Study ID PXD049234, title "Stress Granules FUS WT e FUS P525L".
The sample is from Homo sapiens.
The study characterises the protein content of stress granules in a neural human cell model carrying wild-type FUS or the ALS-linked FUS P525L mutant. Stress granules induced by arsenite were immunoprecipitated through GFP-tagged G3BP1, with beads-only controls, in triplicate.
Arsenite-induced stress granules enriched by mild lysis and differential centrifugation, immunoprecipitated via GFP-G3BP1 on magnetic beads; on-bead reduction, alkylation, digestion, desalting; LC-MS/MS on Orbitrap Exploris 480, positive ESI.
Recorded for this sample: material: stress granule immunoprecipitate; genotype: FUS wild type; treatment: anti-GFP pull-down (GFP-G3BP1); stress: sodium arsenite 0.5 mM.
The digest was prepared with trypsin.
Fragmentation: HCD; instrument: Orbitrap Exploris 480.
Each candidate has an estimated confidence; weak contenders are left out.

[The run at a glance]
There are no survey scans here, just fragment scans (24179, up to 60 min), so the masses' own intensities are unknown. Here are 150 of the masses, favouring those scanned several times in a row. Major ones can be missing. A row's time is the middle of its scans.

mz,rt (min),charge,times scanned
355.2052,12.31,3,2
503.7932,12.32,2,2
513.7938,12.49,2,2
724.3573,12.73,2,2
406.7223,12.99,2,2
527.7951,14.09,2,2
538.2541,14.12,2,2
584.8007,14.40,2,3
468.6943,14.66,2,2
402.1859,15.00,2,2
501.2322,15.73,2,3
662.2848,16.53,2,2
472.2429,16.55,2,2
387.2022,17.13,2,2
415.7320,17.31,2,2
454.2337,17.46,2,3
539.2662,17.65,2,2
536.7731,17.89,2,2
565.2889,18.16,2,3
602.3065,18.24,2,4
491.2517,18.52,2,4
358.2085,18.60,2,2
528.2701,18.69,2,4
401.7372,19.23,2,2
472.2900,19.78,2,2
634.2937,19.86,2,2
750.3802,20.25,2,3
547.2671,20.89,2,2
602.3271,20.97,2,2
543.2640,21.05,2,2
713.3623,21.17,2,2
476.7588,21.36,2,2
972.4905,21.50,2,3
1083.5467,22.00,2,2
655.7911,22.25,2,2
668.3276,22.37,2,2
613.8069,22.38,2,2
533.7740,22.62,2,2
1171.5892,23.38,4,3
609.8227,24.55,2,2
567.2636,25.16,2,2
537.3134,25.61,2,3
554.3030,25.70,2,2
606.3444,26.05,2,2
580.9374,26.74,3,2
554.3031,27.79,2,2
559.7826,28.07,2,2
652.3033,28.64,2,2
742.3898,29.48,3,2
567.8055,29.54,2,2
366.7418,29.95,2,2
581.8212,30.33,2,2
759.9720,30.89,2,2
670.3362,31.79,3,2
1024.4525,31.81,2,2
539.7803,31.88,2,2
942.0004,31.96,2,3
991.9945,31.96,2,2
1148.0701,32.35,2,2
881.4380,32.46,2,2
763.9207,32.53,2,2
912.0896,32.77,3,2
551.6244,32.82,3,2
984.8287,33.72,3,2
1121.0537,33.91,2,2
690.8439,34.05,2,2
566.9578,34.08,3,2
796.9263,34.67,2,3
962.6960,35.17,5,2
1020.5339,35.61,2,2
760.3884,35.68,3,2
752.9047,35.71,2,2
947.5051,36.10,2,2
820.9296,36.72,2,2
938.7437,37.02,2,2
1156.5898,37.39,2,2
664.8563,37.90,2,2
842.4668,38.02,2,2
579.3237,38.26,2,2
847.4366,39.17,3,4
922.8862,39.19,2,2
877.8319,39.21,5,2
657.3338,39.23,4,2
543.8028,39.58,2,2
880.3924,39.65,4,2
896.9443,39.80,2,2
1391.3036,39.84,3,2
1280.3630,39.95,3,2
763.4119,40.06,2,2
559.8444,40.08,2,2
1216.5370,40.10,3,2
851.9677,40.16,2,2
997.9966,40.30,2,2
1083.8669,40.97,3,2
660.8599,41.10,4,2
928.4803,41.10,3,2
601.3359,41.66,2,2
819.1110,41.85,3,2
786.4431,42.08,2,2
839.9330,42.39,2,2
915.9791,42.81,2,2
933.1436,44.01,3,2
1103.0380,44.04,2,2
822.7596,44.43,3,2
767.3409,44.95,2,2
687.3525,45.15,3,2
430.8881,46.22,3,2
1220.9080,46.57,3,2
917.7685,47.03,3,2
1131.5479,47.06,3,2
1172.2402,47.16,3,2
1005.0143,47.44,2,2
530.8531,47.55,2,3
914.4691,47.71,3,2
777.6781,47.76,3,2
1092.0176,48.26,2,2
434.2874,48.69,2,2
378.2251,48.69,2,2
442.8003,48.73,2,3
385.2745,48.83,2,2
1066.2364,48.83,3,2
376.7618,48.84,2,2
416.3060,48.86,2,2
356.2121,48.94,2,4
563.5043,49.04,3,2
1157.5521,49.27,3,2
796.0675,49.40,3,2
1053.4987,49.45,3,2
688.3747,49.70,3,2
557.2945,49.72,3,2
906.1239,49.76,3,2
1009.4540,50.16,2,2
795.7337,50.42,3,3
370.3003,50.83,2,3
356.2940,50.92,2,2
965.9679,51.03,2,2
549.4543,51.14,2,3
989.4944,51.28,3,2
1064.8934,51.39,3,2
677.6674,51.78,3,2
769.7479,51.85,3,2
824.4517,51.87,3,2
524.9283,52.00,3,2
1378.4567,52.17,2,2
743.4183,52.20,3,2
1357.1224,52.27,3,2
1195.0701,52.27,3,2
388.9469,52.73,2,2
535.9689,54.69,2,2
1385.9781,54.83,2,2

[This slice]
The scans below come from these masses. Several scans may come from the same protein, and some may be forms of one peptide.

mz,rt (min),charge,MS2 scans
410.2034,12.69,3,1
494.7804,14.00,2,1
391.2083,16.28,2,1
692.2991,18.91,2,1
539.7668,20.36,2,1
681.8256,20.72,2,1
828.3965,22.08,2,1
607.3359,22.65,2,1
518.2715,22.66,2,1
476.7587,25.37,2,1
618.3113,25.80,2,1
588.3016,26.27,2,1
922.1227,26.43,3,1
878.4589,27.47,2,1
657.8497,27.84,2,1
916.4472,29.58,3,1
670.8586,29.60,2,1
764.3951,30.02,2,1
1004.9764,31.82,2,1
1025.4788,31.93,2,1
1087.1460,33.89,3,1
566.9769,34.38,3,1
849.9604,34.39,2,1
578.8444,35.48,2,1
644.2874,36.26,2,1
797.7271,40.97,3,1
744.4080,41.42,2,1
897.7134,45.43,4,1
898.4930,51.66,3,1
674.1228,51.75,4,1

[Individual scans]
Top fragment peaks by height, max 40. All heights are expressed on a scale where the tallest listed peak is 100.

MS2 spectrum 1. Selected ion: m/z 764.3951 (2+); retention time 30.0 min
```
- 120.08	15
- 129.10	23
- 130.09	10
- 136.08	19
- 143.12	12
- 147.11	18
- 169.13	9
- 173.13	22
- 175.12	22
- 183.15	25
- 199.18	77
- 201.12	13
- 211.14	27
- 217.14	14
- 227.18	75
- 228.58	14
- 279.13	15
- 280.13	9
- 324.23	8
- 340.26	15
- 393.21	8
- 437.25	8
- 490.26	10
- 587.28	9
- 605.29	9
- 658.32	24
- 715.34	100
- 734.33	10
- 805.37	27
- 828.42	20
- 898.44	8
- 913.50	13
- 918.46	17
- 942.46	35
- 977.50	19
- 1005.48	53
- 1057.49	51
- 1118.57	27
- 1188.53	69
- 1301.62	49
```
Labelled peaks: 715.34 [y6] | 199.18 [a2] | 227.18 [b2] | 1188.53 [y10] | 1057.49 [y9] | 1301.62 [y11] | 942.46 [y8] | 658.32 [y5] | 175.12 [y1] | 828.42 [y7] | 340.26 [b3]
Peptide candidates:
#1 LIIMDNLGPEQER, confident
Protein: Signal-induced proliferation-associated 1-like protein 3 (SIPA1L3, O60292)

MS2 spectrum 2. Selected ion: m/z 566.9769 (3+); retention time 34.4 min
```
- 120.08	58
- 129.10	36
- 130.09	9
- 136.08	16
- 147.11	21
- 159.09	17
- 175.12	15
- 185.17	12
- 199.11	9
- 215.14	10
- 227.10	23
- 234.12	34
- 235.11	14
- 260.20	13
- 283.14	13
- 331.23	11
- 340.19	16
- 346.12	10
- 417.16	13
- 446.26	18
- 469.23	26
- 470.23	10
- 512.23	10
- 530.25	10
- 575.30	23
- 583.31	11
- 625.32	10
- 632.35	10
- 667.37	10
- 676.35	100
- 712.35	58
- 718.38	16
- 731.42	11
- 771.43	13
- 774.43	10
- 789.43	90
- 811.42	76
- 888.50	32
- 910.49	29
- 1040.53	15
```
Labelled peaks: 676.35 [y6] | 789.43 [y7] | 811.42 [b7] | 712.35 [b6] | 129.10 [y1-H2O] | 888.50 [y8] | 910.49 [b8] | 469.23 [int(PELE)] | 227.10 [b2-NH3] | 575.30 [y5] | 147.11 [y1] | 446.26 [y4] | 340.19 [int(PEL)] | 417.16 [int(TEDA)] | 771.43 [y7-H2O] | 260.20 [y2] | 331.23 [y3] | 583.31 [b5] | 346.12 [int(TED)] | 470.23 [b4] | 215.14 [int(LT)] | 667.37 [int(PELEVV)] | 130.09 [y1-NH3]
Peptide candidates:
#1 DKPELEVVLTEDALK, confident
Protein: A-kinase anchor protein 9 (AKAP9, Q99996)

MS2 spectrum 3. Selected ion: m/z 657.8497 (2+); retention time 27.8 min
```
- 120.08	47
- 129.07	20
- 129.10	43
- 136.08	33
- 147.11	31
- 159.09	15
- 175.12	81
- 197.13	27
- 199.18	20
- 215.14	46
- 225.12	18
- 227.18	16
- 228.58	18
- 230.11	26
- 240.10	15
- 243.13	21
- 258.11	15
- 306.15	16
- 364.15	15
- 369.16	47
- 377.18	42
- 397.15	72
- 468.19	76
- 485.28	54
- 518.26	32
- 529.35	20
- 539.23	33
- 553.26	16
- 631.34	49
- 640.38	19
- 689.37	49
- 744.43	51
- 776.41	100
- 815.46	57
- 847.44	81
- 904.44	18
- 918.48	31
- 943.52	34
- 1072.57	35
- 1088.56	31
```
Labelled peaks: 175.12 [y1] | 815.46 [y7] | 744.43 [y6] | 631.34 [y5] | 215.14 [a2] | 1072.57 [y9] | 943.52 [y8] | 518.26 [y4] | 243.13 [b2] | 225.12 [b2-H2O] | 553.26 [b5-H2O]
Peptide candidates:
#1 ELEQALLVEDR, confident
Protein: a variant or close relative of A-kinase anchor protein 9 (AKAP9, Q99996)

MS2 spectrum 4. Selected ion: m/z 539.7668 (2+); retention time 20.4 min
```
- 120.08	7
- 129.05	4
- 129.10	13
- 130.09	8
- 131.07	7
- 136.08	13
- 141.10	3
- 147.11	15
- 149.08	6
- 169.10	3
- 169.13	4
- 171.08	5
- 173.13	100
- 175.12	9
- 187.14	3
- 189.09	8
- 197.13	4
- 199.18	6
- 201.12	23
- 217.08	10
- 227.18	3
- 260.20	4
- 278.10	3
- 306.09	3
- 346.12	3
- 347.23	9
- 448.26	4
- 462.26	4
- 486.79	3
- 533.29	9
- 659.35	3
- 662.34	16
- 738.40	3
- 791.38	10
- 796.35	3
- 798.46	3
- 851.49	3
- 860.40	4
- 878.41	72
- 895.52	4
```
Labelled peaks: 173.13 [a2] | 878.41 [y8] | 201.12 [b2] | 662.34 [y6] | 147.11 [y1] | 129.10 [y1-H2O] | 217.08 [int(SE)] | 791.38 [y7] | 533.29 [y5] | 347.23 [y3] | 189.09 [int(SE-CO)] | 130.09 [y1-NH3] | 260.20 [y2] | 860.40 [y8-H2O] | 462.26 [y4] | 346.12 [int(SEE)]
Peptide candidates:
#1 SLSEEADSLK, confident
Protein: A-kinase anchor protein 9 (AKAP9, Q99996)

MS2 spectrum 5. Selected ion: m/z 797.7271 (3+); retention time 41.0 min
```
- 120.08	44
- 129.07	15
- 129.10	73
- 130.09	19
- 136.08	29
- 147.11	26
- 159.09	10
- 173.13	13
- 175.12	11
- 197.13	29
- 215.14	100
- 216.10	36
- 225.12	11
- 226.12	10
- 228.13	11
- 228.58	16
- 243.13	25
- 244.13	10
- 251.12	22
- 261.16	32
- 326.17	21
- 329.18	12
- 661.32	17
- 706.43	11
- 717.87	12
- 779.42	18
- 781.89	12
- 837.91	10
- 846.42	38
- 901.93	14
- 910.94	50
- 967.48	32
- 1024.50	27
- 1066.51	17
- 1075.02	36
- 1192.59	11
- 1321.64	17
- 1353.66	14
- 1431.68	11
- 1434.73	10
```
Labelled peaks: 215.14 [a2] | 129.10 [y1-H2O] | 910.94 [y14++] | 120.08 [Imm-F] | 846.42 [y13++] | 216.10 [int(TN)] | 1075.02 [y17++] | 261.16 [y2] | 967.48 [y15++] | 1024.50 [y16++] | 147.11 [y1] | 243.13 [b2] | 326.17 [b3-H2O] | 130.09 [y1-NH3] | 1066.51 [y17-NH3++] | 1321.64 [y10] | 661.32 [y10++] | 901.93 [y14-H2O++] | 717.87 [y11++] | 329.18 [int(ITN)] | 781.89 [y12++] | 225.12 [b2-H2O] | 228.13 [int(NL)] | 1192.59 [y9] | 244.13 [y2-NH3] | 1434.73 [y11] | 837.91 [y13-NH3++]
Peptide candidates:
#1 EITNLEEQLEQFREELENK, confident
Protein: A-kinase anchor protein 9 (AKAP9, Q99996)

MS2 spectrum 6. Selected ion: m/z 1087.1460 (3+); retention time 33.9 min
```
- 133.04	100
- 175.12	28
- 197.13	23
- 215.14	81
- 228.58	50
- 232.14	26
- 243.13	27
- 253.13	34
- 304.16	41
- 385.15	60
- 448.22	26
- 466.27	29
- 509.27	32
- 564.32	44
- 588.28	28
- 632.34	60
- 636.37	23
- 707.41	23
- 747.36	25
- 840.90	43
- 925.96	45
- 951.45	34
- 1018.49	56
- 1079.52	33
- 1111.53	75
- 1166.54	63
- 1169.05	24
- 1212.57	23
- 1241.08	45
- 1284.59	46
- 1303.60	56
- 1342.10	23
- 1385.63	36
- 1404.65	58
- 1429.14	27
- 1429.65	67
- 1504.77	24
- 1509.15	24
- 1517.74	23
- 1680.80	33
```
Labelled peaks: 133.04 [Imm-C(cam)] | 215.14 [a2] | 1111.53 [y20++] | 1429.65 [y27++ isotope] | 1166.54 [y11] | 385.15 [b3-H2O] | 632.34 [y6] | 1404.65 [y13] | 1303.60 [y12] | 1018.49 [y19++] | 1284.59 [y24++] | 925.96 [y17++] | 1241.08 [y23++] | 840.90 [y15++] | 1385.63 [y26++] | 951.45 [y9] | 1680.80 [y15] | 1079.52 [y10] | 175.12 [y1] | 1429.14 [y27++] | 243.13 [b2] | 448.22 [y4] | 232.14 [y2] | 747.36 [y7] | 1169.05 [y21++] | 1509.15 [y28++] | 1342.10 [y25++] | 1212.57 [y22++] | 1517.74 [y14]
Peptide candidates:
#1 EIC(cam)SSDSGSDWGQGIYLTHSQGFDIASEGR, confident
Protein: A-kinase anchor protein 9 (AKAP9, Q99996)

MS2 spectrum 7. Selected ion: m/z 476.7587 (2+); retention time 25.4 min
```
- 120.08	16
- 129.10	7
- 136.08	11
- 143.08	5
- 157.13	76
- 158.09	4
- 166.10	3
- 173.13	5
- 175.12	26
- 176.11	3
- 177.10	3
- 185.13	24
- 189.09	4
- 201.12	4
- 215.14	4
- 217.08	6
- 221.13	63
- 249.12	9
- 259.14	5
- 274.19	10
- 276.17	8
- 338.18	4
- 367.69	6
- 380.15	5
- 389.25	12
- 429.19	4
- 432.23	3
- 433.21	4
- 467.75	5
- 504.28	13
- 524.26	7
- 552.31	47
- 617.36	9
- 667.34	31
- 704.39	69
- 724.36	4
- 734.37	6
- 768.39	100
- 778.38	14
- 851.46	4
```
Labelled peaks: 768.39 [y6] | 157.13 [a2] | 552.31 [y4] | 667.34 [y5] | 175.12 [y1] | 185.13 [b2] | 389.25 [y3] | 136.08 [Imm-Y] | 276.17 [y2] | 217.08 [int(TD)] | 380.15 [int(TDY)] | 259.14 [y2-NH3] | 467.75 [prec-H2O++] | 189.09 [int(TD-CO)] | 215.14 [int(LT)] | 158.09 [y1-NH3] | 432.23 [y7-H2O++]
Peptide candidates:
#1 ALTDYITR, confident
Protein: A-kinase anchor protein 9 (AKAP9, Q99996)

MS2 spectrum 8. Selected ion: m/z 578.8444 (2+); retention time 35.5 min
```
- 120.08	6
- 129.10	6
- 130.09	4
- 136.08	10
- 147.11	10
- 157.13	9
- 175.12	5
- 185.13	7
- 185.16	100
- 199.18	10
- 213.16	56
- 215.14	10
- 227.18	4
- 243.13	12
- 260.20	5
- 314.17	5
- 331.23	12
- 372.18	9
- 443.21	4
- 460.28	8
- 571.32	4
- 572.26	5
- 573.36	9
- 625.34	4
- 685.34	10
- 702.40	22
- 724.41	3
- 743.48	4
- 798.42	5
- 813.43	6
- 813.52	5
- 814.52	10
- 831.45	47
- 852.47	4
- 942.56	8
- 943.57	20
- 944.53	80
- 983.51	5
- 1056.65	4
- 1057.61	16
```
Labelled peaks: 185.16 [a2] | 944.53 [y8] | 213.16 [b2] | 831.45 [y7] | 702.40 [y6] | 1057.61 [y9] | 331.23 [y3] | 243.13 [int(LE)] | 147.11 [y1] | 215.14 [int(LE-CO)] | 199.18 [int(LL-CO)] | 573.36 [y5] | 372.18 [int(LEE)] | 460.28 [y4] | 129.10 [y1-H2O] | 813.43 [y7-H2O] | 314.17 [int(LEA)] | 260.20 [y2] | 443.21 [int(ELEA)] | 130.09 [y1-NH3] | 227.18 [int(LL)]
Peptide candidates:
#1 VLLEELEALK, confident
Protein: A-kinase anchor protein 9 (AKAP9, Q99996)
Probably mixed in: ALVTGYFMQVAHLER, 3+, precursor 578.97. Ions: 175.12 [y1] | 185.13 [b2] | 625.34 [y5] | 724.41 [y6] | 852.47 [y7] | 983.51 [y8]

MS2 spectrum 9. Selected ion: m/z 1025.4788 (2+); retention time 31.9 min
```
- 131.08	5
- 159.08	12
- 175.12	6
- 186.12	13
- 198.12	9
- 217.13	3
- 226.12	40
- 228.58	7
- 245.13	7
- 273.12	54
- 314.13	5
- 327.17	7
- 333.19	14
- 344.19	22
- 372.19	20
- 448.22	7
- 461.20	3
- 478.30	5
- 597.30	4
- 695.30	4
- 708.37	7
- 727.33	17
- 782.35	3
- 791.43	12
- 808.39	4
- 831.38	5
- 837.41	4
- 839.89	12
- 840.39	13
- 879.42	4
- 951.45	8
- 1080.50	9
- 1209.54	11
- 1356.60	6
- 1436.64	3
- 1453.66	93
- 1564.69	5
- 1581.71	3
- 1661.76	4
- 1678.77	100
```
Labelled peaks: 1678.77 [y14] | 1453.66 [y12] | 273.12 [b3] | 226.12 [int(PQ)] | 344.19 [a4] | 372.19 [b4] | 727.33 [y12++] | 333.19 [y3] | 840.39 [y14++ isotope] | 159.08 [b2] | 839.89 [y14++] | 1209.54 [y10] | 198.12 [int(PQ-CO)] | 1080.50 [y9] | 951.45 [y8] | 708.37 [y6] | 245.13 [a3] | 448.22 [y4] | 175.12 [y1] | 1356.60 [y11] | 1564.69 [y13-NH3] | 831.38 [y14-NH3++] | 131.08 [a2] | 1661.76 [y14-NH3] | 597.30 [b6] | 837.41 [y7] | 1436.64 [y12-NH3] | 782.35 [y13-H2O++] | 1581.71 [y13]
Peptide candidates:
#1 SANVPQPFEENEFIDASR, confident
Protein: Catenin alpha-2 (CTNNA2, P26232)

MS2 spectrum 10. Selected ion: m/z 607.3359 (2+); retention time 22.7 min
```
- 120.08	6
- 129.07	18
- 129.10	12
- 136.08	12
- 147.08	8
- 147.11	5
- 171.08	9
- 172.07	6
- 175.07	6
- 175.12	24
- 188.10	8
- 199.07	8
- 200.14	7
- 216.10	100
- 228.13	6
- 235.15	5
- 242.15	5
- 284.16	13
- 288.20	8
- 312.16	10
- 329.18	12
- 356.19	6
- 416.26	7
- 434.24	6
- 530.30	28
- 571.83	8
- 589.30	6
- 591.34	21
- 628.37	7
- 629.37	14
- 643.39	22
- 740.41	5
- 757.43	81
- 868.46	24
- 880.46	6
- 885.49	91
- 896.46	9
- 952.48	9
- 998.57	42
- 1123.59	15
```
Labelled peaks: 216.10 [b2] | 885.49 [y7] | 757.43 [y6] | 998.57 [y8] | 530.30 [y4] | 175.12 [y1] | 868.46 [y7-NH3] | 643.39 [y5] | 329.18 [b3] | 312.16 [b3-NH3] | 288.20 [y2] | 188.10 [a2] | 199.07 [b2-NH3] | 200.14 [int(NI-CO)] | 416.26 [y3] | 228.13 [int(NI)] | 356.19 [int(NIQ)] | 740.41 [y6-NH3] | 242.15 [int(IQ)]
Peptide candidates:
#1 TNIQNLNQLR, confident
Protein: A-kinase anchor protein 9 (AKAP9, Q99996)

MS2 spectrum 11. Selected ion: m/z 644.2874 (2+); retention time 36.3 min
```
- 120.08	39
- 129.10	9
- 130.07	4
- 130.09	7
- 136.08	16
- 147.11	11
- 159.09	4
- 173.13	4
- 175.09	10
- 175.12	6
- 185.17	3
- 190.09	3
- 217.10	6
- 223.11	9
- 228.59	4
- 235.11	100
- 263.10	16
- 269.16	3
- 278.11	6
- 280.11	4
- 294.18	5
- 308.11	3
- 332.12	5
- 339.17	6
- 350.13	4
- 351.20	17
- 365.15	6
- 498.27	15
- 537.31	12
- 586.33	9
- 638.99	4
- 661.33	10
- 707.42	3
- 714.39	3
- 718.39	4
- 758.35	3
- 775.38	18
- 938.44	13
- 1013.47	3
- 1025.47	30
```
Labelled peaks: 235.11 [a2] | 120.08 [Imm-F] | 1025.47 [y8] | 775.38 [y6] | 351.20 [y3] | 263.10 [b2] | 136.08 [Imm-Y] | 498.27 [y4] | 938.44 [y7] | 147.11 [y1] | 661.33 [y5] | 129.10 [y1-H2O] | 130.09 [y1-NH3] | 278.11 [int(YN)] | 365.15 [int(SYN)] | 294.18 [y2] | 332.12 [b3-H2O] | 350.13 [b3] | 758.35 [y6-NH3]
Peptide candidates:
#1 DFSYNYFGFK, confident
Protein: Ribonucleoside-diphosphate reductase large subunit (RRM1, P23921)

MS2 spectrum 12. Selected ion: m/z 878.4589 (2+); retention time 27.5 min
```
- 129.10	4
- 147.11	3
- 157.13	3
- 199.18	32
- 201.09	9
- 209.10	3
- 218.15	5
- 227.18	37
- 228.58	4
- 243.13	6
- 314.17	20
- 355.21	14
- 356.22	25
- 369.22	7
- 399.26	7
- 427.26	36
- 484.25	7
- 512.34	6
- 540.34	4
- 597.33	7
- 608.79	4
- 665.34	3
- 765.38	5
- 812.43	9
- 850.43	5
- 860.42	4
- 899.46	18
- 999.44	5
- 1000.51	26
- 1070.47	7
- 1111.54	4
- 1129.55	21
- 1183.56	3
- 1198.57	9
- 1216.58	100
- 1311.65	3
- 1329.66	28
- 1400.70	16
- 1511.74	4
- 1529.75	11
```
Labelled peaks: 1216.58 [y11] | 227.18 [b2] | 427.26 [b4] | 199.18 [a2] | 1329.66 [y12] | 1000.51 [y9] | 356.22 [b3] | 1129.55 [y10] | 314.17 [int(LEA)] | 899.46 [y8] | 1400.70 [y13] | 355.21 [y3] | 1529.75 [y14] | 201.09 [int(EA)] | 812.43 [y7] | 1198.57 [y11-H2O] | 484.25 [y4] | 597.33 [y5] | 399.26 [a4] | 243.13 [int(LE)] | 512.34 [a5] | 765.38 [y14++] | 218.15 [y2] | 1111.54 [y10-H2O] | 540.34 [b5] | 129.10 [y1-H2O] | 1511.74 [y14-H2O] | 608.79 [y11++] | 209.10 [int(HA)] | 665.34 [y12++] | 147.11 [y1] | 1311.65 [y12-H2O]
Peptide candidates:
#1 LLEAISETSSQLEHAK, confident
Protein: A-kinase anchor protein 9 (AKAP9, Q99996)

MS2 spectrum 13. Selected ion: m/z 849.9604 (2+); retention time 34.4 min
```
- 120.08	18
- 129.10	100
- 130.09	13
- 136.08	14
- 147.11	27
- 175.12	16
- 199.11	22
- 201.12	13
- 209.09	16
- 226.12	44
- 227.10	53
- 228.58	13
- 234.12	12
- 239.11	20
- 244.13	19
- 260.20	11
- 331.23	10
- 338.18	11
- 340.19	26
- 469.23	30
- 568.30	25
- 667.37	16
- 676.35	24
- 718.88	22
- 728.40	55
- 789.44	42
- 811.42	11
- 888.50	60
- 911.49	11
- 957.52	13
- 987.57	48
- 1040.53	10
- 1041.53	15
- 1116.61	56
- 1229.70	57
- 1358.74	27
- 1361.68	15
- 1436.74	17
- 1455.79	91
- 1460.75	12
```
The same neutral mass as scan 2, in a different charge state and at about the same time. Shared peaks include scan 2's b7, y1, y2, y3, y6, y7 and y8.
Labelled peaks: 129.10 [y1-H2O] | 1455.79 [y13] | 888.50 [y8] | 1229.70 [y11] | 1116.61 [y10] | 728.40 [y13++] | 227.10 [b2-NH3] | 987.57 [y9] | 226.12 [b2-H2O] | 789.44 [y7] | 469.23 [int(PELE)] | 147.11 [y1] | 1358.74 [y12] | 340.19 [int(PEL)] | 568.30 [int(PELEV)] | 676.35 [y6] | 244.13 [b2] | 667.37 [int(PELEVV)] | 130.09 [y1-NH3] | 260.20 [y2] | 811.42 [b7] | 331.23 [y3]
Peptide candidates:
#1 DKPELEVVLTEDALK, confident
Protein: A-kinase anchor protein 9 (AKAP9, Q99996)
Probably mixed in: THVADFAPEVAWVTR, 2+, precursor 849.93. Ions: 175.12 [y1] | 239.11 [b2] | 338.18 [b3] | 957.52 [y8] | 1361.68 [y12] | 1460.75 [y13]

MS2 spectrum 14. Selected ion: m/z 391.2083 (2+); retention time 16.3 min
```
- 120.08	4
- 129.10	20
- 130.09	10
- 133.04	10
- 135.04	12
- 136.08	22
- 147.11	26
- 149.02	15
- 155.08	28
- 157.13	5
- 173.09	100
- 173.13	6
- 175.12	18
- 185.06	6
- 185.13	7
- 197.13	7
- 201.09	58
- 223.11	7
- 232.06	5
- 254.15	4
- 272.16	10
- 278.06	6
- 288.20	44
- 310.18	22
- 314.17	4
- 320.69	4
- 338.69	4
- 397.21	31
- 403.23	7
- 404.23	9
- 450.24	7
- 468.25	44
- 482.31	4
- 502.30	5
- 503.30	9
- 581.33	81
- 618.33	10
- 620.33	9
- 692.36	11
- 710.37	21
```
Labelled peaks: 173.09 [a2] | 581.33 [y5] | 201.09 [b2] | 468.25 [y4] | 397.21 [y3] | 147.11 [y1] | 310.18 [y2] | 136.08 [Imm-Y] | 710.37 [y6] | 129.10 [y1-H2O] | 692.36 [y6-H2O] | 272.16 [int(LAS)] | 130.09 [y1-NH3] | 185.13 [int(LA)] | 450.24 [y4-H2O] | 157.13 [int(LA-CO)] | 254.15 [int(LAS-H2O)] | 314.17 [b3]
Peptide candidates:
#1 AELASYK, confident
Protein: A-kinase anchor protein 9 (AKAP9, Q99996)

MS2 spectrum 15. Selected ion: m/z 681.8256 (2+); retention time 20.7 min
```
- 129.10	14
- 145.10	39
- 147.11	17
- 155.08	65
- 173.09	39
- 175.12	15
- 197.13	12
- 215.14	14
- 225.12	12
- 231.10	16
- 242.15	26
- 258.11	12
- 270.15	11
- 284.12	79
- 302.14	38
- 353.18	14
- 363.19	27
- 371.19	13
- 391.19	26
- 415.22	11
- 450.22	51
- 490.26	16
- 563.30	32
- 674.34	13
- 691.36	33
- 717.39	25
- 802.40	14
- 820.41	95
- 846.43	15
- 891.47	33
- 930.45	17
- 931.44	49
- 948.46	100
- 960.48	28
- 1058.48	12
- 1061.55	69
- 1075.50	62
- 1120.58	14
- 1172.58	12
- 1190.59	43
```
Labelled peaks: 1075.50 [y9] | 960.48 [y8] | 391.19 [y3] | 717.39 [y6] | 490.26 [y4] | 846.43 [y7] | 175.12 [y1] | 1058.48 [y9-NH3] | 270.15 [b3-H2O]
Peptide candidates:
#1 SSIDNENLVSER, confident
Protein: A-kinase anchor protein 9 (AKAP9, Q99996)
Probably mixed in: ATELQEQLSSEK, 2+, precursor 681.84. Ions: 147.11 [y1] | 173.09 [b2] | 302.14 [b3] | 363.19 [y3] | 415.22 [b4] | 450.22 [y4] | 563.30 [y5] | 691.36 [y6] | 820.41 [y7] | 948.46 [y8] | 1061.55 [y9] | 1190.59 [y10]

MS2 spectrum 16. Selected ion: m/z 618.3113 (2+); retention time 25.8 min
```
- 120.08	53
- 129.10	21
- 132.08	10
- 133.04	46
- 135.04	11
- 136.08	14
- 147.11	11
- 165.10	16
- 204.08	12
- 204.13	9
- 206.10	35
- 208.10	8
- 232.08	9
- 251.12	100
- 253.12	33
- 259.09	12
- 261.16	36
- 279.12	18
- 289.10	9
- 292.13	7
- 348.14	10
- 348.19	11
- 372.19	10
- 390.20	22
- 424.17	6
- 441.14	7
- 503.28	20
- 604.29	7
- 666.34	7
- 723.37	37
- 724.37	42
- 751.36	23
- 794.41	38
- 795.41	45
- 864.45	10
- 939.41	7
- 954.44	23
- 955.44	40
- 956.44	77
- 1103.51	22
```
Labelled peaks: 120.08 [Imm-F] | 751.36 [y6] | 129.10 [y1-H2O] | 259.09 [b2] | 147.11 [y1] | 864.45 [y7] | 604.29 [y5]
Peptide candidates:
#1 EELIFAQEEK, probable
Protein: A-kinase anchor protein 9 (AKAP9, Q99996)

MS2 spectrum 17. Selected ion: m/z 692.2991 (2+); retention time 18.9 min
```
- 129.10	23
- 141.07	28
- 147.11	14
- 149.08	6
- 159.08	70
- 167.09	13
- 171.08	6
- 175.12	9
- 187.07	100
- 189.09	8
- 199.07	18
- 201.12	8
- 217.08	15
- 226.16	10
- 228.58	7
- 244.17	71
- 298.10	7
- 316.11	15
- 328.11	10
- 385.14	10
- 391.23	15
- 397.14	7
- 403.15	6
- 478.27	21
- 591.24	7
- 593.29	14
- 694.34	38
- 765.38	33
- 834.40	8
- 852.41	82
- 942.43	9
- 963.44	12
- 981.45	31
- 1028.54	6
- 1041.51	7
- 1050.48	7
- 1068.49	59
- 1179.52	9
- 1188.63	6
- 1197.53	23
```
Labelled peaks: 187.07 [b2] | 852.41 [y8] | 244.17 [y2] | 159.08 [a2] | 1068.49 [y10] | 694.34 [y6] | 765.38 [y7] | 981.45 [y9] | 129.10 [y1-H2O] | 1197.53 [y11] | 478.27 [y4] | 199.07 [int(ES-H2O)] | 316.11 [b3] | 217.08 [int(ES)] | 391.23 [y3] | 147.11 [y1] | 593.29 [y5] | 963.44 [y9-H2O] | 385.14 [b4-H2O] | 226.16 [y2-H2O] | 1179.52 [y11-H2O] | 189.09 [int(ES-CO)] | 834.40 [y8-H2O] | 298.10 [b3-H2O] | 1050.48 [y10-H2O] | 403.15 [b4]
Peptide candidates:
#1 GEESESATDSFPK, confident
Protein: A-kinase anchor protein 9 (AKAP9, Q99996)

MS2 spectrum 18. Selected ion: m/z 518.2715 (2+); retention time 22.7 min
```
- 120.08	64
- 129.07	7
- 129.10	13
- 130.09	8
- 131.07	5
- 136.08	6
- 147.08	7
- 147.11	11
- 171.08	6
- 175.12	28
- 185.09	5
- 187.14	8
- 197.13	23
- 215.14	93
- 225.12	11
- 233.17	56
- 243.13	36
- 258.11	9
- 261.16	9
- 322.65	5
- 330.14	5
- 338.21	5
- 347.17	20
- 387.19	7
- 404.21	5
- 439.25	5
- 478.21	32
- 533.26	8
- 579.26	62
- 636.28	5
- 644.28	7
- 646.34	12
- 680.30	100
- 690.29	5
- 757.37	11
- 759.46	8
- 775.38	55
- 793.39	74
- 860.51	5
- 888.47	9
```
Labelled peaks: 120.08 [Imm-F] | 233.17 [a2] | 775.38 [y6] | 129.10 [y1-H2O] | 646.34 [y5] | 147.11 [y1] | 757.37 [y6-H2O] | 261.16 [b2] | 888.47 [y7] | 533.26 [y4] | 130.09 [y1-NH3] | 387.19 [y3-NH3] | 404.21 [y3]
Peptide candidates:
#1 FIELEQEK, confident
Protein: A-kinase anchor protein 9 (AKAP9, Q99996)
Probably mixed in: ELLTTMGDR, 2+, precursor 518.26. Ions: 175.12 [y1] | 243.13 [b2] | 347.17 [y3] | 478.21 [y4] | 579.26 [y5] | 680.30 [y6] | 793.39 [y7]

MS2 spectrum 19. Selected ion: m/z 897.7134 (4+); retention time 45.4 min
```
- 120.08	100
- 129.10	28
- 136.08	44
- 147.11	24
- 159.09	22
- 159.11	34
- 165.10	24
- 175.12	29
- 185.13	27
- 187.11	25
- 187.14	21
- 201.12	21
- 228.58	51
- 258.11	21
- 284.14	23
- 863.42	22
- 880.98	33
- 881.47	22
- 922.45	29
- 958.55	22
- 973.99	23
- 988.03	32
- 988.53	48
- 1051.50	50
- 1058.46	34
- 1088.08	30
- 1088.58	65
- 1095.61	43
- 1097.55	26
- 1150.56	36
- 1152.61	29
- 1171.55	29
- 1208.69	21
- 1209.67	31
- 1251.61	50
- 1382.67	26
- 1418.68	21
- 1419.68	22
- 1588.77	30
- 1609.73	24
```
Labelled peaks: 120.08 [Imm-F] | 1088.58 [y18++ isotope] | 988.53 [y16++ isotope] | 136.08 [Imm-Y] | 1095.61 [y9] | 1058.46 [b10] | 880.98 [y14++] | 988.03 [y16++] | 1088.08 [y18++] | 1152.61 [y19++] | 1171.55 [b11] | 175.12 [y1] | 185.13 [b2] | 958.55 [y8] | 1208.69 [y10]
Peptide candidates:
#1 LAAASEQEEELLESLDVYELFLHFSSLHVLR, probable
Protein: Chondroitin sulfate synthase 2 (CHPF, Q8IZ52)

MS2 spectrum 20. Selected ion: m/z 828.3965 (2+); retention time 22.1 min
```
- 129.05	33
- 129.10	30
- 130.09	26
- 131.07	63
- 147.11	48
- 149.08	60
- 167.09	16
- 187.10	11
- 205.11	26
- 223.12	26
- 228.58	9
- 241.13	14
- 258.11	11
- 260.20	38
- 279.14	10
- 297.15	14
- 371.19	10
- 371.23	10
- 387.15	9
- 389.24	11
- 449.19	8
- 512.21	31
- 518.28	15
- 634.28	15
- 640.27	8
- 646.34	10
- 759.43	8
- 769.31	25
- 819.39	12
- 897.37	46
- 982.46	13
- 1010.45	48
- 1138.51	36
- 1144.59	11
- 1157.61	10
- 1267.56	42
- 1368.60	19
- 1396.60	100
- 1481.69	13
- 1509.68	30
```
Labelled peaks: 1396.60 [b11] | 147.11 [y1] | 1010.45 [b8] | 897.37 [b7] | 1267.56 [b10] | 260.20 [y2] | 1138.51 [b9] | 512.21 [b4] | 1509.68 [b12] | 129.10 [y1-H2O] | 130.09 [y1-NH3] | 769.31 [b6] | 1368.60 [a11] | 518.28 [y4] | 634.28 [b10++] | 982.46 [a8] | 1481.69 [a12] | 819.39 [prec-H2O++] | 1144.59 [y9] | 389.24 [y3] | 258.11 [int(QE)] | 371.19 [int(EQL)] | 371.23 [y3-H2O] | 646.34 [y5] | 387.15 [int(QEE)] | 759.43 [y6] | 640.27 [b5] | 449.19 [b7++]
Peptide candidates:
#1 (pyro)-QREDQEQLQEEIK, confident
Protein: A-kinase anchor protein 9 (AKAP9, Q99996)

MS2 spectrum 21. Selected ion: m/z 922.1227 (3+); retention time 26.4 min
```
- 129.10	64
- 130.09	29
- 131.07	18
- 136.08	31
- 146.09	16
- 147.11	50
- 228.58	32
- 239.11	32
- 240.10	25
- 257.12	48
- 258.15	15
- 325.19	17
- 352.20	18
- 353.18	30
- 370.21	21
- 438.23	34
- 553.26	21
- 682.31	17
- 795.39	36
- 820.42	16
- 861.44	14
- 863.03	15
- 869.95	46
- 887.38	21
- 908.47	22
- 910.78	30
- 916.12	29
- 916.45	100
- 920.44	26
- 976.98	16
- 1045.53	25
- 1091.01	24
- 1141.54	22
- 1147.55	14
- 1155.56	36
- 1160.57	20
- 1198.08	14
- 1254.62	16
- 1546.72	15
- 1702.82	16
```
Labelled peaks: 916.45 [prec-NH3+++] | 129.10 [y1-H2O] | 147.11 [y1] | 257.12 [b2] | 795.39 [y6] | 1155.56 [b19-NH3++] | 438.23 [y3] | 239.11 [b2-H2O] | 136.08 [Imm-Y] | 353.18 [b3-NH3] | 916.12 [prec-H2O+++] | 130.09 [y1-NH3] | 920.44 [b15-NH3++] | 1045.53 [y8] | 240.10 [b2-NH3] | 1091.01 [y17++] | 908.47 [y7] | 1141.54 [y18++] | 553.26 [y4] | 370.21 [b3] | 1160.57 [y9] | 352.20 [b3-H2O] | 682.31 [y5] | 1254.62 [y20++] | 976.98 [b16-NH3++] | 258.15 [y2-NH3] | 1546.72 [y12] | 1198.08 [y19++]
Peptide candidates:
#1 QQILTHQQQLEEQDHLLEDYQK, confident
Protein: A-kinase anchor protein 9 (AKAP9, Q99996)

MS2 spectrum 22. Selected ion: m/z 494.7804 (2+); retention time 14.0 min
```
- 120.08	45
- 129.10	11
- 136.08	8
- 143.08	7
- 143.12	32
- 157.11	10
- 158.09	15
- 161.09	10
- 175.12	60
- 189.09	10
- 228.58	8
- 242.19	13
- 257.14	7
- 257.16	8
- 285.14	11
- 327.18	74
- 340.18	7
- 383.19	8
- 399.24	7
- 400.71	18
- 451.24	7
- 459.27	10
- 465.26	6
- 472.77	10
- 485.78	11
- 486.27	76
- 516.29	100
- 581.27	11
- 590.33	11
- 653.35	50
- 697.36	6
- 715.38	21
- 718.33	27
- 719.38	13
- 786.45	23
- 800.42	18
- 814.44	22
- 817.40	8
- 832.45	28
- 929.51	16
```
Labelled peaks: 486.27 [prec-NH3++] | 175.12 [y1] | 832.45 [y7] | 786.45 [a7] | 814.44 [b7] | 715.38 [b6] | 158.09 [y1-NH3] | 719.38 [y6] | 485.78 [prec-H2O++] | 590.33 [y5] | 157.11 [y1-H2O] | 257.16 [y2-NH3] | 399.24 [b3] | 697.36 [b6-H2O]
Peptide candidates:
#1 RLEQTSVR, confident
Protein: Protein CASC3 (CASC3, O15234)

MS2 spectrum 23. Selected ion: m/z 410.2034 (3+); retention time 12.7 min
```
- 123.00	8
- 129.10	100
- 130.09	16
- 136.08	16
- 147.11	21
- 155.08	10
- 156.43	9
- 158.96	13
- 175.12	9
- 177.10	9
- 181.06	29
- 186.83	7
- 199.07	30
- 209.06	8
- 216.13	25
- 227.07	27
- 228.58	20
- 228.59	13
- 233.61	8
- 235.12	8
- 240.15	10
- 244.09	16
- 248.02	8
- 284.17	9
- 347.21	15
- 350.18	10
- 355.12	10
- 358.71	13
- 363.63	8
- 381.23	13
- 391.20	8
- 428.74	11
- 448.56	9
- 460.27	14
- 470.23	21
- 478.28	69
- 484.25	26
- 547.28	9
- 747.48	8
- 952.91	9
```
Labelled peaks: 129.10 [y1-H2O] | 478.28 [y4] | 227.07 [b2-H2O] | 484.25 [y8-NH3++] | 147.11 [y1] | 136.08 [Imm-Y] | 130.09 [y1-NH3] | 347.21 [y6++] | 460.27 [y4-H2O] | 381.23 [y3] | 428.74 [y7++] | 355.12 [b3-H2O] | 284.17 [y2]
Peptide candidates:
#1 EDQYSKPPHK, confident
Protein: Fibronectin type III domain-containing protein 3B (FNDC3B, Q53EP0)

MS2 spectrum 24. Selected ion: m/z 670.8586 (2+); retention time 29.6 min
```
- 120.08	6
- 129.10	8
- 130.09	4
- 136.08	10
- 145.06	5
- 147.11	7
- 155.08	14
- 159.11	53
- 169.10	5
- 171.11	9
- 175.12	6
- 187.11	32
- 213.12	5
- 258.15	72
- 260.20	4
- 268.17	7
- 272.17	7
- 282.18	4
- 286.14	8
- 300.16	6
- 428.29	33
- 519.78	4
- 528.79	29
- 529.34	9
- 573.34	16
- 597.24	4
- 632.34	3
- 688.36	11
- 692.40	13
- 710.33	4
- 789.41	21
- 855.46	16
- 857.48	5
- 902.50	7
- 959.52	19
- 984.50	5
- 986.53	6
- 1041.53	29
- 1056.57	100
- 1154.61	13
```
Labelled peaks: 159.11 [a2] | 428.29 [y4] | 187.11 [b2] | 1041.53 [y9] | 855.46 [y7] | 692.40 [y6] | 1154.61 [y10] | 136.08 [Imm-Y] | 529.34 [y5] | 129.10 [y1-H2O] | 147.11 [y1] | 300.16 [int(LGE)] | 169.10 [b2-H2O] | 984.50 [y8] | 260.20 [y2] | 282.18 [b3-H2O] | 130.09 [y1-NH3]
Peptide candidates:
#1 SVLGEYYTPALK, confident
Protein: A-kinase anchor protein 9 (AKAP9, Q99996)

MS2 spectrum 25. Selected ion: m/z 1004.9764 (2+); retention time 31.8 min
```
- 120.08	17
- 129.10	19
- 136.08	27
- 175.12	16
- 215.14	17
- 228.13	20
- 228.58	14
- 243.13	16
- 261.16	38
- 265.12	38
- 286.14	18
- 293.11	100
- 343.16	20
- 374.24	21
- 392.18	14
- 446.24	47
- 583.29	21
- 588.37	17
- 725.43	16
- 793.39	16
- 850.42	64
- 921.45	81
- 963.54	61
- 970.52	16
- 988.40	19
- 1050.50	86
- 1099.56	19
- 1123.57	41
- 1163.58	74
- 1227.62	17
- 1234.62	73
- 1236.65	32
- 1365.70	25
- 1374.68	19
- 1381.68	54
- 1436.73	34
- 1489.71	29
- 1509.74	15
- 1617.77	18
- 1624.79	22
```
Labelled peaks: 293.11 [b2] | 850.42 [y14-NH3++] | 265.12 [a2] | 261.16 [y2] | 1489.71 [y12] | 136.08 [Imm-Y] | 374.24 [y3] | 343.16 [int(VQD)] | 129.10 [y1-H2O] | 1099.56 [y9] | 1374.68 [y11] | 1617.77 [y13] | 120.08 [Imm-F] | 1227.62 [y10] | 588.37 [y5] | 970.52 [y8] | 725.43 [y6] | 392.18 [b3]
Peptide candidates:
#1 YEVQDFQENMHTLLNK, confident
Protein: A-kinase anchor protein 9 (AKAP9, Q99996)

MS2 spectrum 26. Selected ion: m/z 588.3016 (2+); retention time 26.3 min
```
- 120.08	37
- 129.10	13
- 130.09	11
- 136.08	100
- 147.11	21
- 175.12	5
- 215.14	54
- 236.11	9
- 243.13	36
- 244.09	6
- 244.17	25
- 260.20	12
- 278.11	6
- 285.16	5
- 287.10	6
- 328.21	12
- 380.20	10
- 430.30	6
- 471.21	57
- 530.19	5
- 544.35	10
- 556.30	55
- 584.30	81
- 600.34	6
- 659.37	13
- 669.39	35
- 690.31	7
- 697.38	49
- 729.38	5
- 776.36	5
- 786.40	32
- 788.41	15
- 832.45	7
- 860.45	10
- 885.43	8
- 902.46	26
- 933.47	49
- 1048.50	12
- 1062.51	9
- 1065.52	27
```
Labelled peaks: 215.14 [a2] | 933.47 [y8] | 120.08 [Imm-F] | 243.13 [b2] | 786.40 [y7] | 244.17 [y2] | 147.11 [y1] | 129.10 [y1-H2O] | 130.09 [y1-NH3] | 1062.51 [y9] | 600.34 [y5] | 729.38 [y6]
Peptide candidates:
#1 LEFGEENLPK, confident
Protein: A-kinase anchor protein 9 (AKAP9, Q99996)
Probably mixed in: RGPC(cam)IIYNEDNGIIK, 3+, precursor 587.97. Ions: 260.20 [y2] | 430.30 [y4] | 471.21 [b4] | 544.35 [y5] | 584.30 [b5] | 659.37 [y6] | 697.38 [b6] | 788.41 [y7] | 860.45 [b7] | 902.46 [y8] | 1065.52 [y9]

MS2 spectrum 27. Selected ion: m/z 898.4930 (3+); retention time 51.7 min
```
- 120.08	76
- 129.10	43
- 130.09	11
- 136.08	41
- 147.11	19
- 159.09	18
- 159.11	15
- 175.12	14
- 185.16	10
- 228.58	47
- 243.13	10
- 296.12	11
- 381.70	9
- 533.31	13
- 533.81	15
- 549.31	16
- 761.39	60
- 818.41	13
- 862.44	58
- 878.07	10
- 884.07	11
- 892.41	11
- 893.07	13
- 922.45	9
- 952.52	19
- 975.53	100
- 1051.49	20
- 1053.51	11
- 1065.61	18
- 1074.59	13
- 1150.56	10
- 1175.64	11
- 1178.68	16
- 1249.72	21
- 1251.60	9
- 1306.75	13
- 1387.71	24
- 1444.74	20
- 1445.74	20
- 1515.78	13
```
Labelled peaks: 975.53 [y8] | 120.08 [Imm-F] | 761.39 [y6] | 862.44 [y7] | 1387.71 [y12] | 1249.72 [b11] | 1445.74 [y13 isotope] | 1444.74 [y13] | 952.52 [b8] | 1065.61 [b9] | 549.31 [y4] | 1178.68 [b10] | 533.81 [b9++ isotope] | 175.12 [y1] | 1074.59 [y9] | 533.31 [b9++] | 1306.75 [b12] | 1515.78 [y14] | 1175.64 [y10]
Peptide candidates:
#1 KHPLDTLFLLAGPDTVLTPDFLNR, confident
Protein: Chondroitin sulfate synthase 2 (CHPF, Q8IZ52)

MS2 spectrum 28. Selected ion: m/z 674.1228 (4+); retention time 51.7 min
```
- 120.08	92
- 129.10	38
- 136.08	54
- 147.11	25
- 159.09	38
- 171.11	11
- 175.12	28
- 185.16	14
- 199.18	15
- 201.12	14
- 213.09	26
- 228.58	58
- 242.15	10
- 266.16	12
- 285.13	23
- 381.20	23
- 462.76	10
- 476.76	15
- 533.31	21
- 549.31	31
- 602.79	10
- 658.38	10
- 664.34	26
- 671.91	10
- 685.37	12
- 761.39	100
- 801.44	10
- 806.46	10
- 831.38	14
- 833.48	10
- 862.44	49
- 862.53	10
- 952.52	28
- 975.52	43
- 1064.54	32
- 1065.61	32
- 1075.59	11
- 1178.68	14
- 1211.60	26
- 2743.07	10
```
Same neutral mass as scan 27, in a different charge state and at about the same time. Recurring here: scan 27's b9, b9++, b10, y1, y4, y6, y7 and y8.
Labelled peaks: 761.39 [y6] | 120.08 [Imm-F] | 862.44 [y7] | 975.52 [y8] | 1065.61 [b9] | 549.31 [y4] | 175.12 [y1] | 952.52 [b8] | 664.34 [y5] | 213.09 [int(PD)] | 381.20 [y6++] | 533.31 [b9++] | 476.76 [b8++] | 201.12 [int(TV)] | 1178.68 [b10] | 266.16 [b2] | 801.44 [b15-H2O++] | 242.15 [int(LAG)]
Peptide candidates:
#1 KHPLDTLFLLAGPDTVLTPDFLNR, probable
Protein: Chondroitin sulfate synthase 2 (CHPF, Q8IZ52)

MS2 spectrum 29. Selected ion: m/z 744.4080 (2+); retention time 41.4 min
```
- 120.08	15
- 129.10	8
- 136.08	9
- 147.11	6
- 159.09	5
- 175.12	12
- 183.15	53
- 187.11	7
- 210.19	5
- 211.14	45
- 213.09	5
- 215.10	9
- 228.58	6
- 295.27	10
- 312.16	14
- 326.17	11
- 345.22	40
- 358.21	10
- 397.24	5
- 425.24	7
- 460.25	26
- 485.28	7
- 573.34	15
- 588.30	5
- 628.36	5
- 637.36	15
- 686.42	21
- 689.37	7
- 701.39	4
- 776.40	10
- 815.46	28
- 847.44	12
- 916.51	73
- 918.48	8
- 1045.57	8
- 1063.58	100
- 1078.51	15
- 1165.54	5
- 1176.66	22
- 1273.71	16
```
Labelled peaks: none
Peptide candidates: unassigned

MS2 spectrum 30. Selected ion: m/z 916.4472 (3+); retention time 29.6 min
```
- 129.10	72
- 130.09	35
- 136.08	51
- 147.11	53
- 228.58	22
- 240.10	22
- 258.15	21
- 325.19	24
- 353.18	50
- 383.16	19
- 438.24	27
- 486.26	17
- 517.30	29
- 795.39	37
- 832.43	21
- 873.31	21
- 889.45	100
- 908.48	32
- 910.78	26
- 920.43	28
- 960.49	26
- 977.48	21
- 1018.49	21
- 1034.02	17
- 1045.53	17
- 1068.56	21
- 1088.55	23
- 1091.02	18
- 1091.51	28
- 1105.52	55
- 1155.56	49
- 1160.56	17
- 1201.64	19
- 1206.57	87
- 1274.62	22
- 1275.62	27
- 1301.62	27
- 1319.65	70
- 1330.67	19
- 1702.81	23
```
Against scan 21, this peptide measures about 17.03 Da lighter. Recurring here: scan 21's y1, y3, y6, y7, y8, y9 and y17++. Shifted by that mass: scan 21's b2 to 240.10, b3 to 353.18.
Labelled peaks: 129.10 [y1-H2O] | 147.11 [y1] | 136.08 [Imm-Y] | 353.18 [b3] | 1155.56 [b19++] | 795.39 [y6] | 130.09 [y1-NH3] | 908.48 [y7] | 920.43 [b15++] | 1091.51 [y17++ isotope] | 438.24 [y3] | 910.78 [prec-NH3+++] | 960.49 [b8] | 325.19 [a3] | 1088.55 [b9] | 1702.81 [b14] | 240.10 [b2] | 832.43 [b7] | 258.15 [y2-NH3] | 1330.67 [b11] | 1201.64 [b10] | 1091.02 [y17++] | 1045.53 [y8] | 1160.56 [y9]
Peptide candidates:
#1 (pyro)-QQILTHQQQLEEQDHLLEDYQK, confident
Protein: A-kinase anchor protein 9 (AKAP9, Q99996)
Probably mixed in: EVDGLLTSEPMGSPVSSK, 2+, precursor 916.95. Ions: 517.30 [y5] | 889.45 [y9] | 1018.49 [y10] | 1105.52 [y11] | 1206.57 [y12] | 1319.65 [y13]

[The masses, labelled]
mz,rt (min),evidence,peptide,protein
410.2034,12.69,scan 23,EDQYSKPPHK,FNDC3B
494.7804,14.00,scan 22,RLEQTSVR,CASC3
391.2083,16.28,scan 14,AELASYK,AKAP9
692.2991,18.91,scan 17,GEESESATDSFPK,AKAP9
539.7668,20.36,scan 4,SLSEEADSLK,AKAP9
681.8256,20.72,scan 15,SSIDNENLVSER,AKAP9
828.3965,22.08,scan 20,(pyro)-QREDQEQLQEEIK,AKAP9
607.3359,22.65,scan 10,TNIQNLNQLR,AKAP9
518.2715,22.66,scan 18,FIELEQEK,AKAP9
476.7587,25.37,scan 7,ALTDYITR,AKAP9
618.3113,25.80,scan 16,EELIFAQEEK,AKAP9
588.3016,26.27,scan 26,LEFGEENLPK,AKAP9
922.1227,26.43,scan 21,QQILTHQQQLEEQDHLLEDYQK,AKAP9
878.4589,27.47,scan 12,LLEAISETSSQLEHAK,AKAP9
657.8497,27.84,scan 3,ELEQALLVEDR,a variant or close relative of AKAP9
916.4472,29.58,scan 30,(pyro)-QQILTHQQQLEEQDHLLEDYQK,AKAP9
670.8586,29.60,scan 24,SVLGEYYTPALK,AKAP9
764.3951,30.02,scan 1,LIIMDNLGPEQER,SIPA1L3
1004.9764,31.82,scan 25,YEVQDFQENMHTLLNK,AKAP9
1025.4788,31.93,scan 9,SANVPQPFEENEFIDASR,CTNNA2
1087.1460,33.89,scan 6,EIC(cam)SSDSGSDWGQGIYLTHSQGFDIASEGR,AKAP9
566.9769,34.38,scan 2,DKPELEVVLTEDALK,AKAP9
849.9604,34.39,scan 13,DKPELEVVLTEDALK,AKAP9
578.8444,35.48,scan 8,VLLEELEALK,AKAP9
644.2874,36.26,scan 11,DFSYNYFGFK,RRM1
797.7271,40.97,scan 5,EITNLEEQLEQFREELENK,AKAP9
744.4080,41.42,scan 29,not assigned,-
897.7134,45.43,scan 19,LAAASEQEEELLESLDVYELFLHFSSLHVLR,CHPF
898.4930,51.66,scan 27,KHPLDTLFLLAGPDTVLTPDFLNR,CHPF
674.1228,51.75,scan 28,KHPLDTLFLLAGPDTVLTPDFLNR,CHPF

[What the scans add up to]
- Scans 2, 3, 4, 5, 6, 7, 8, 10, 12, 13, 14, 15, 16, 17, 18, 20, 21, 24, 25, 26 and 30: 19 peptides of A-kinase anchor protein 9 (AKAP9, Q99996) or of its close relatives.
- Scans 19, 27 and 28: 2 peptides of Chondroitin sulfate synthase 2 (CHPF, Q8IZ52). These scans cover residues 604-627 and 691-721 of its 775 residues.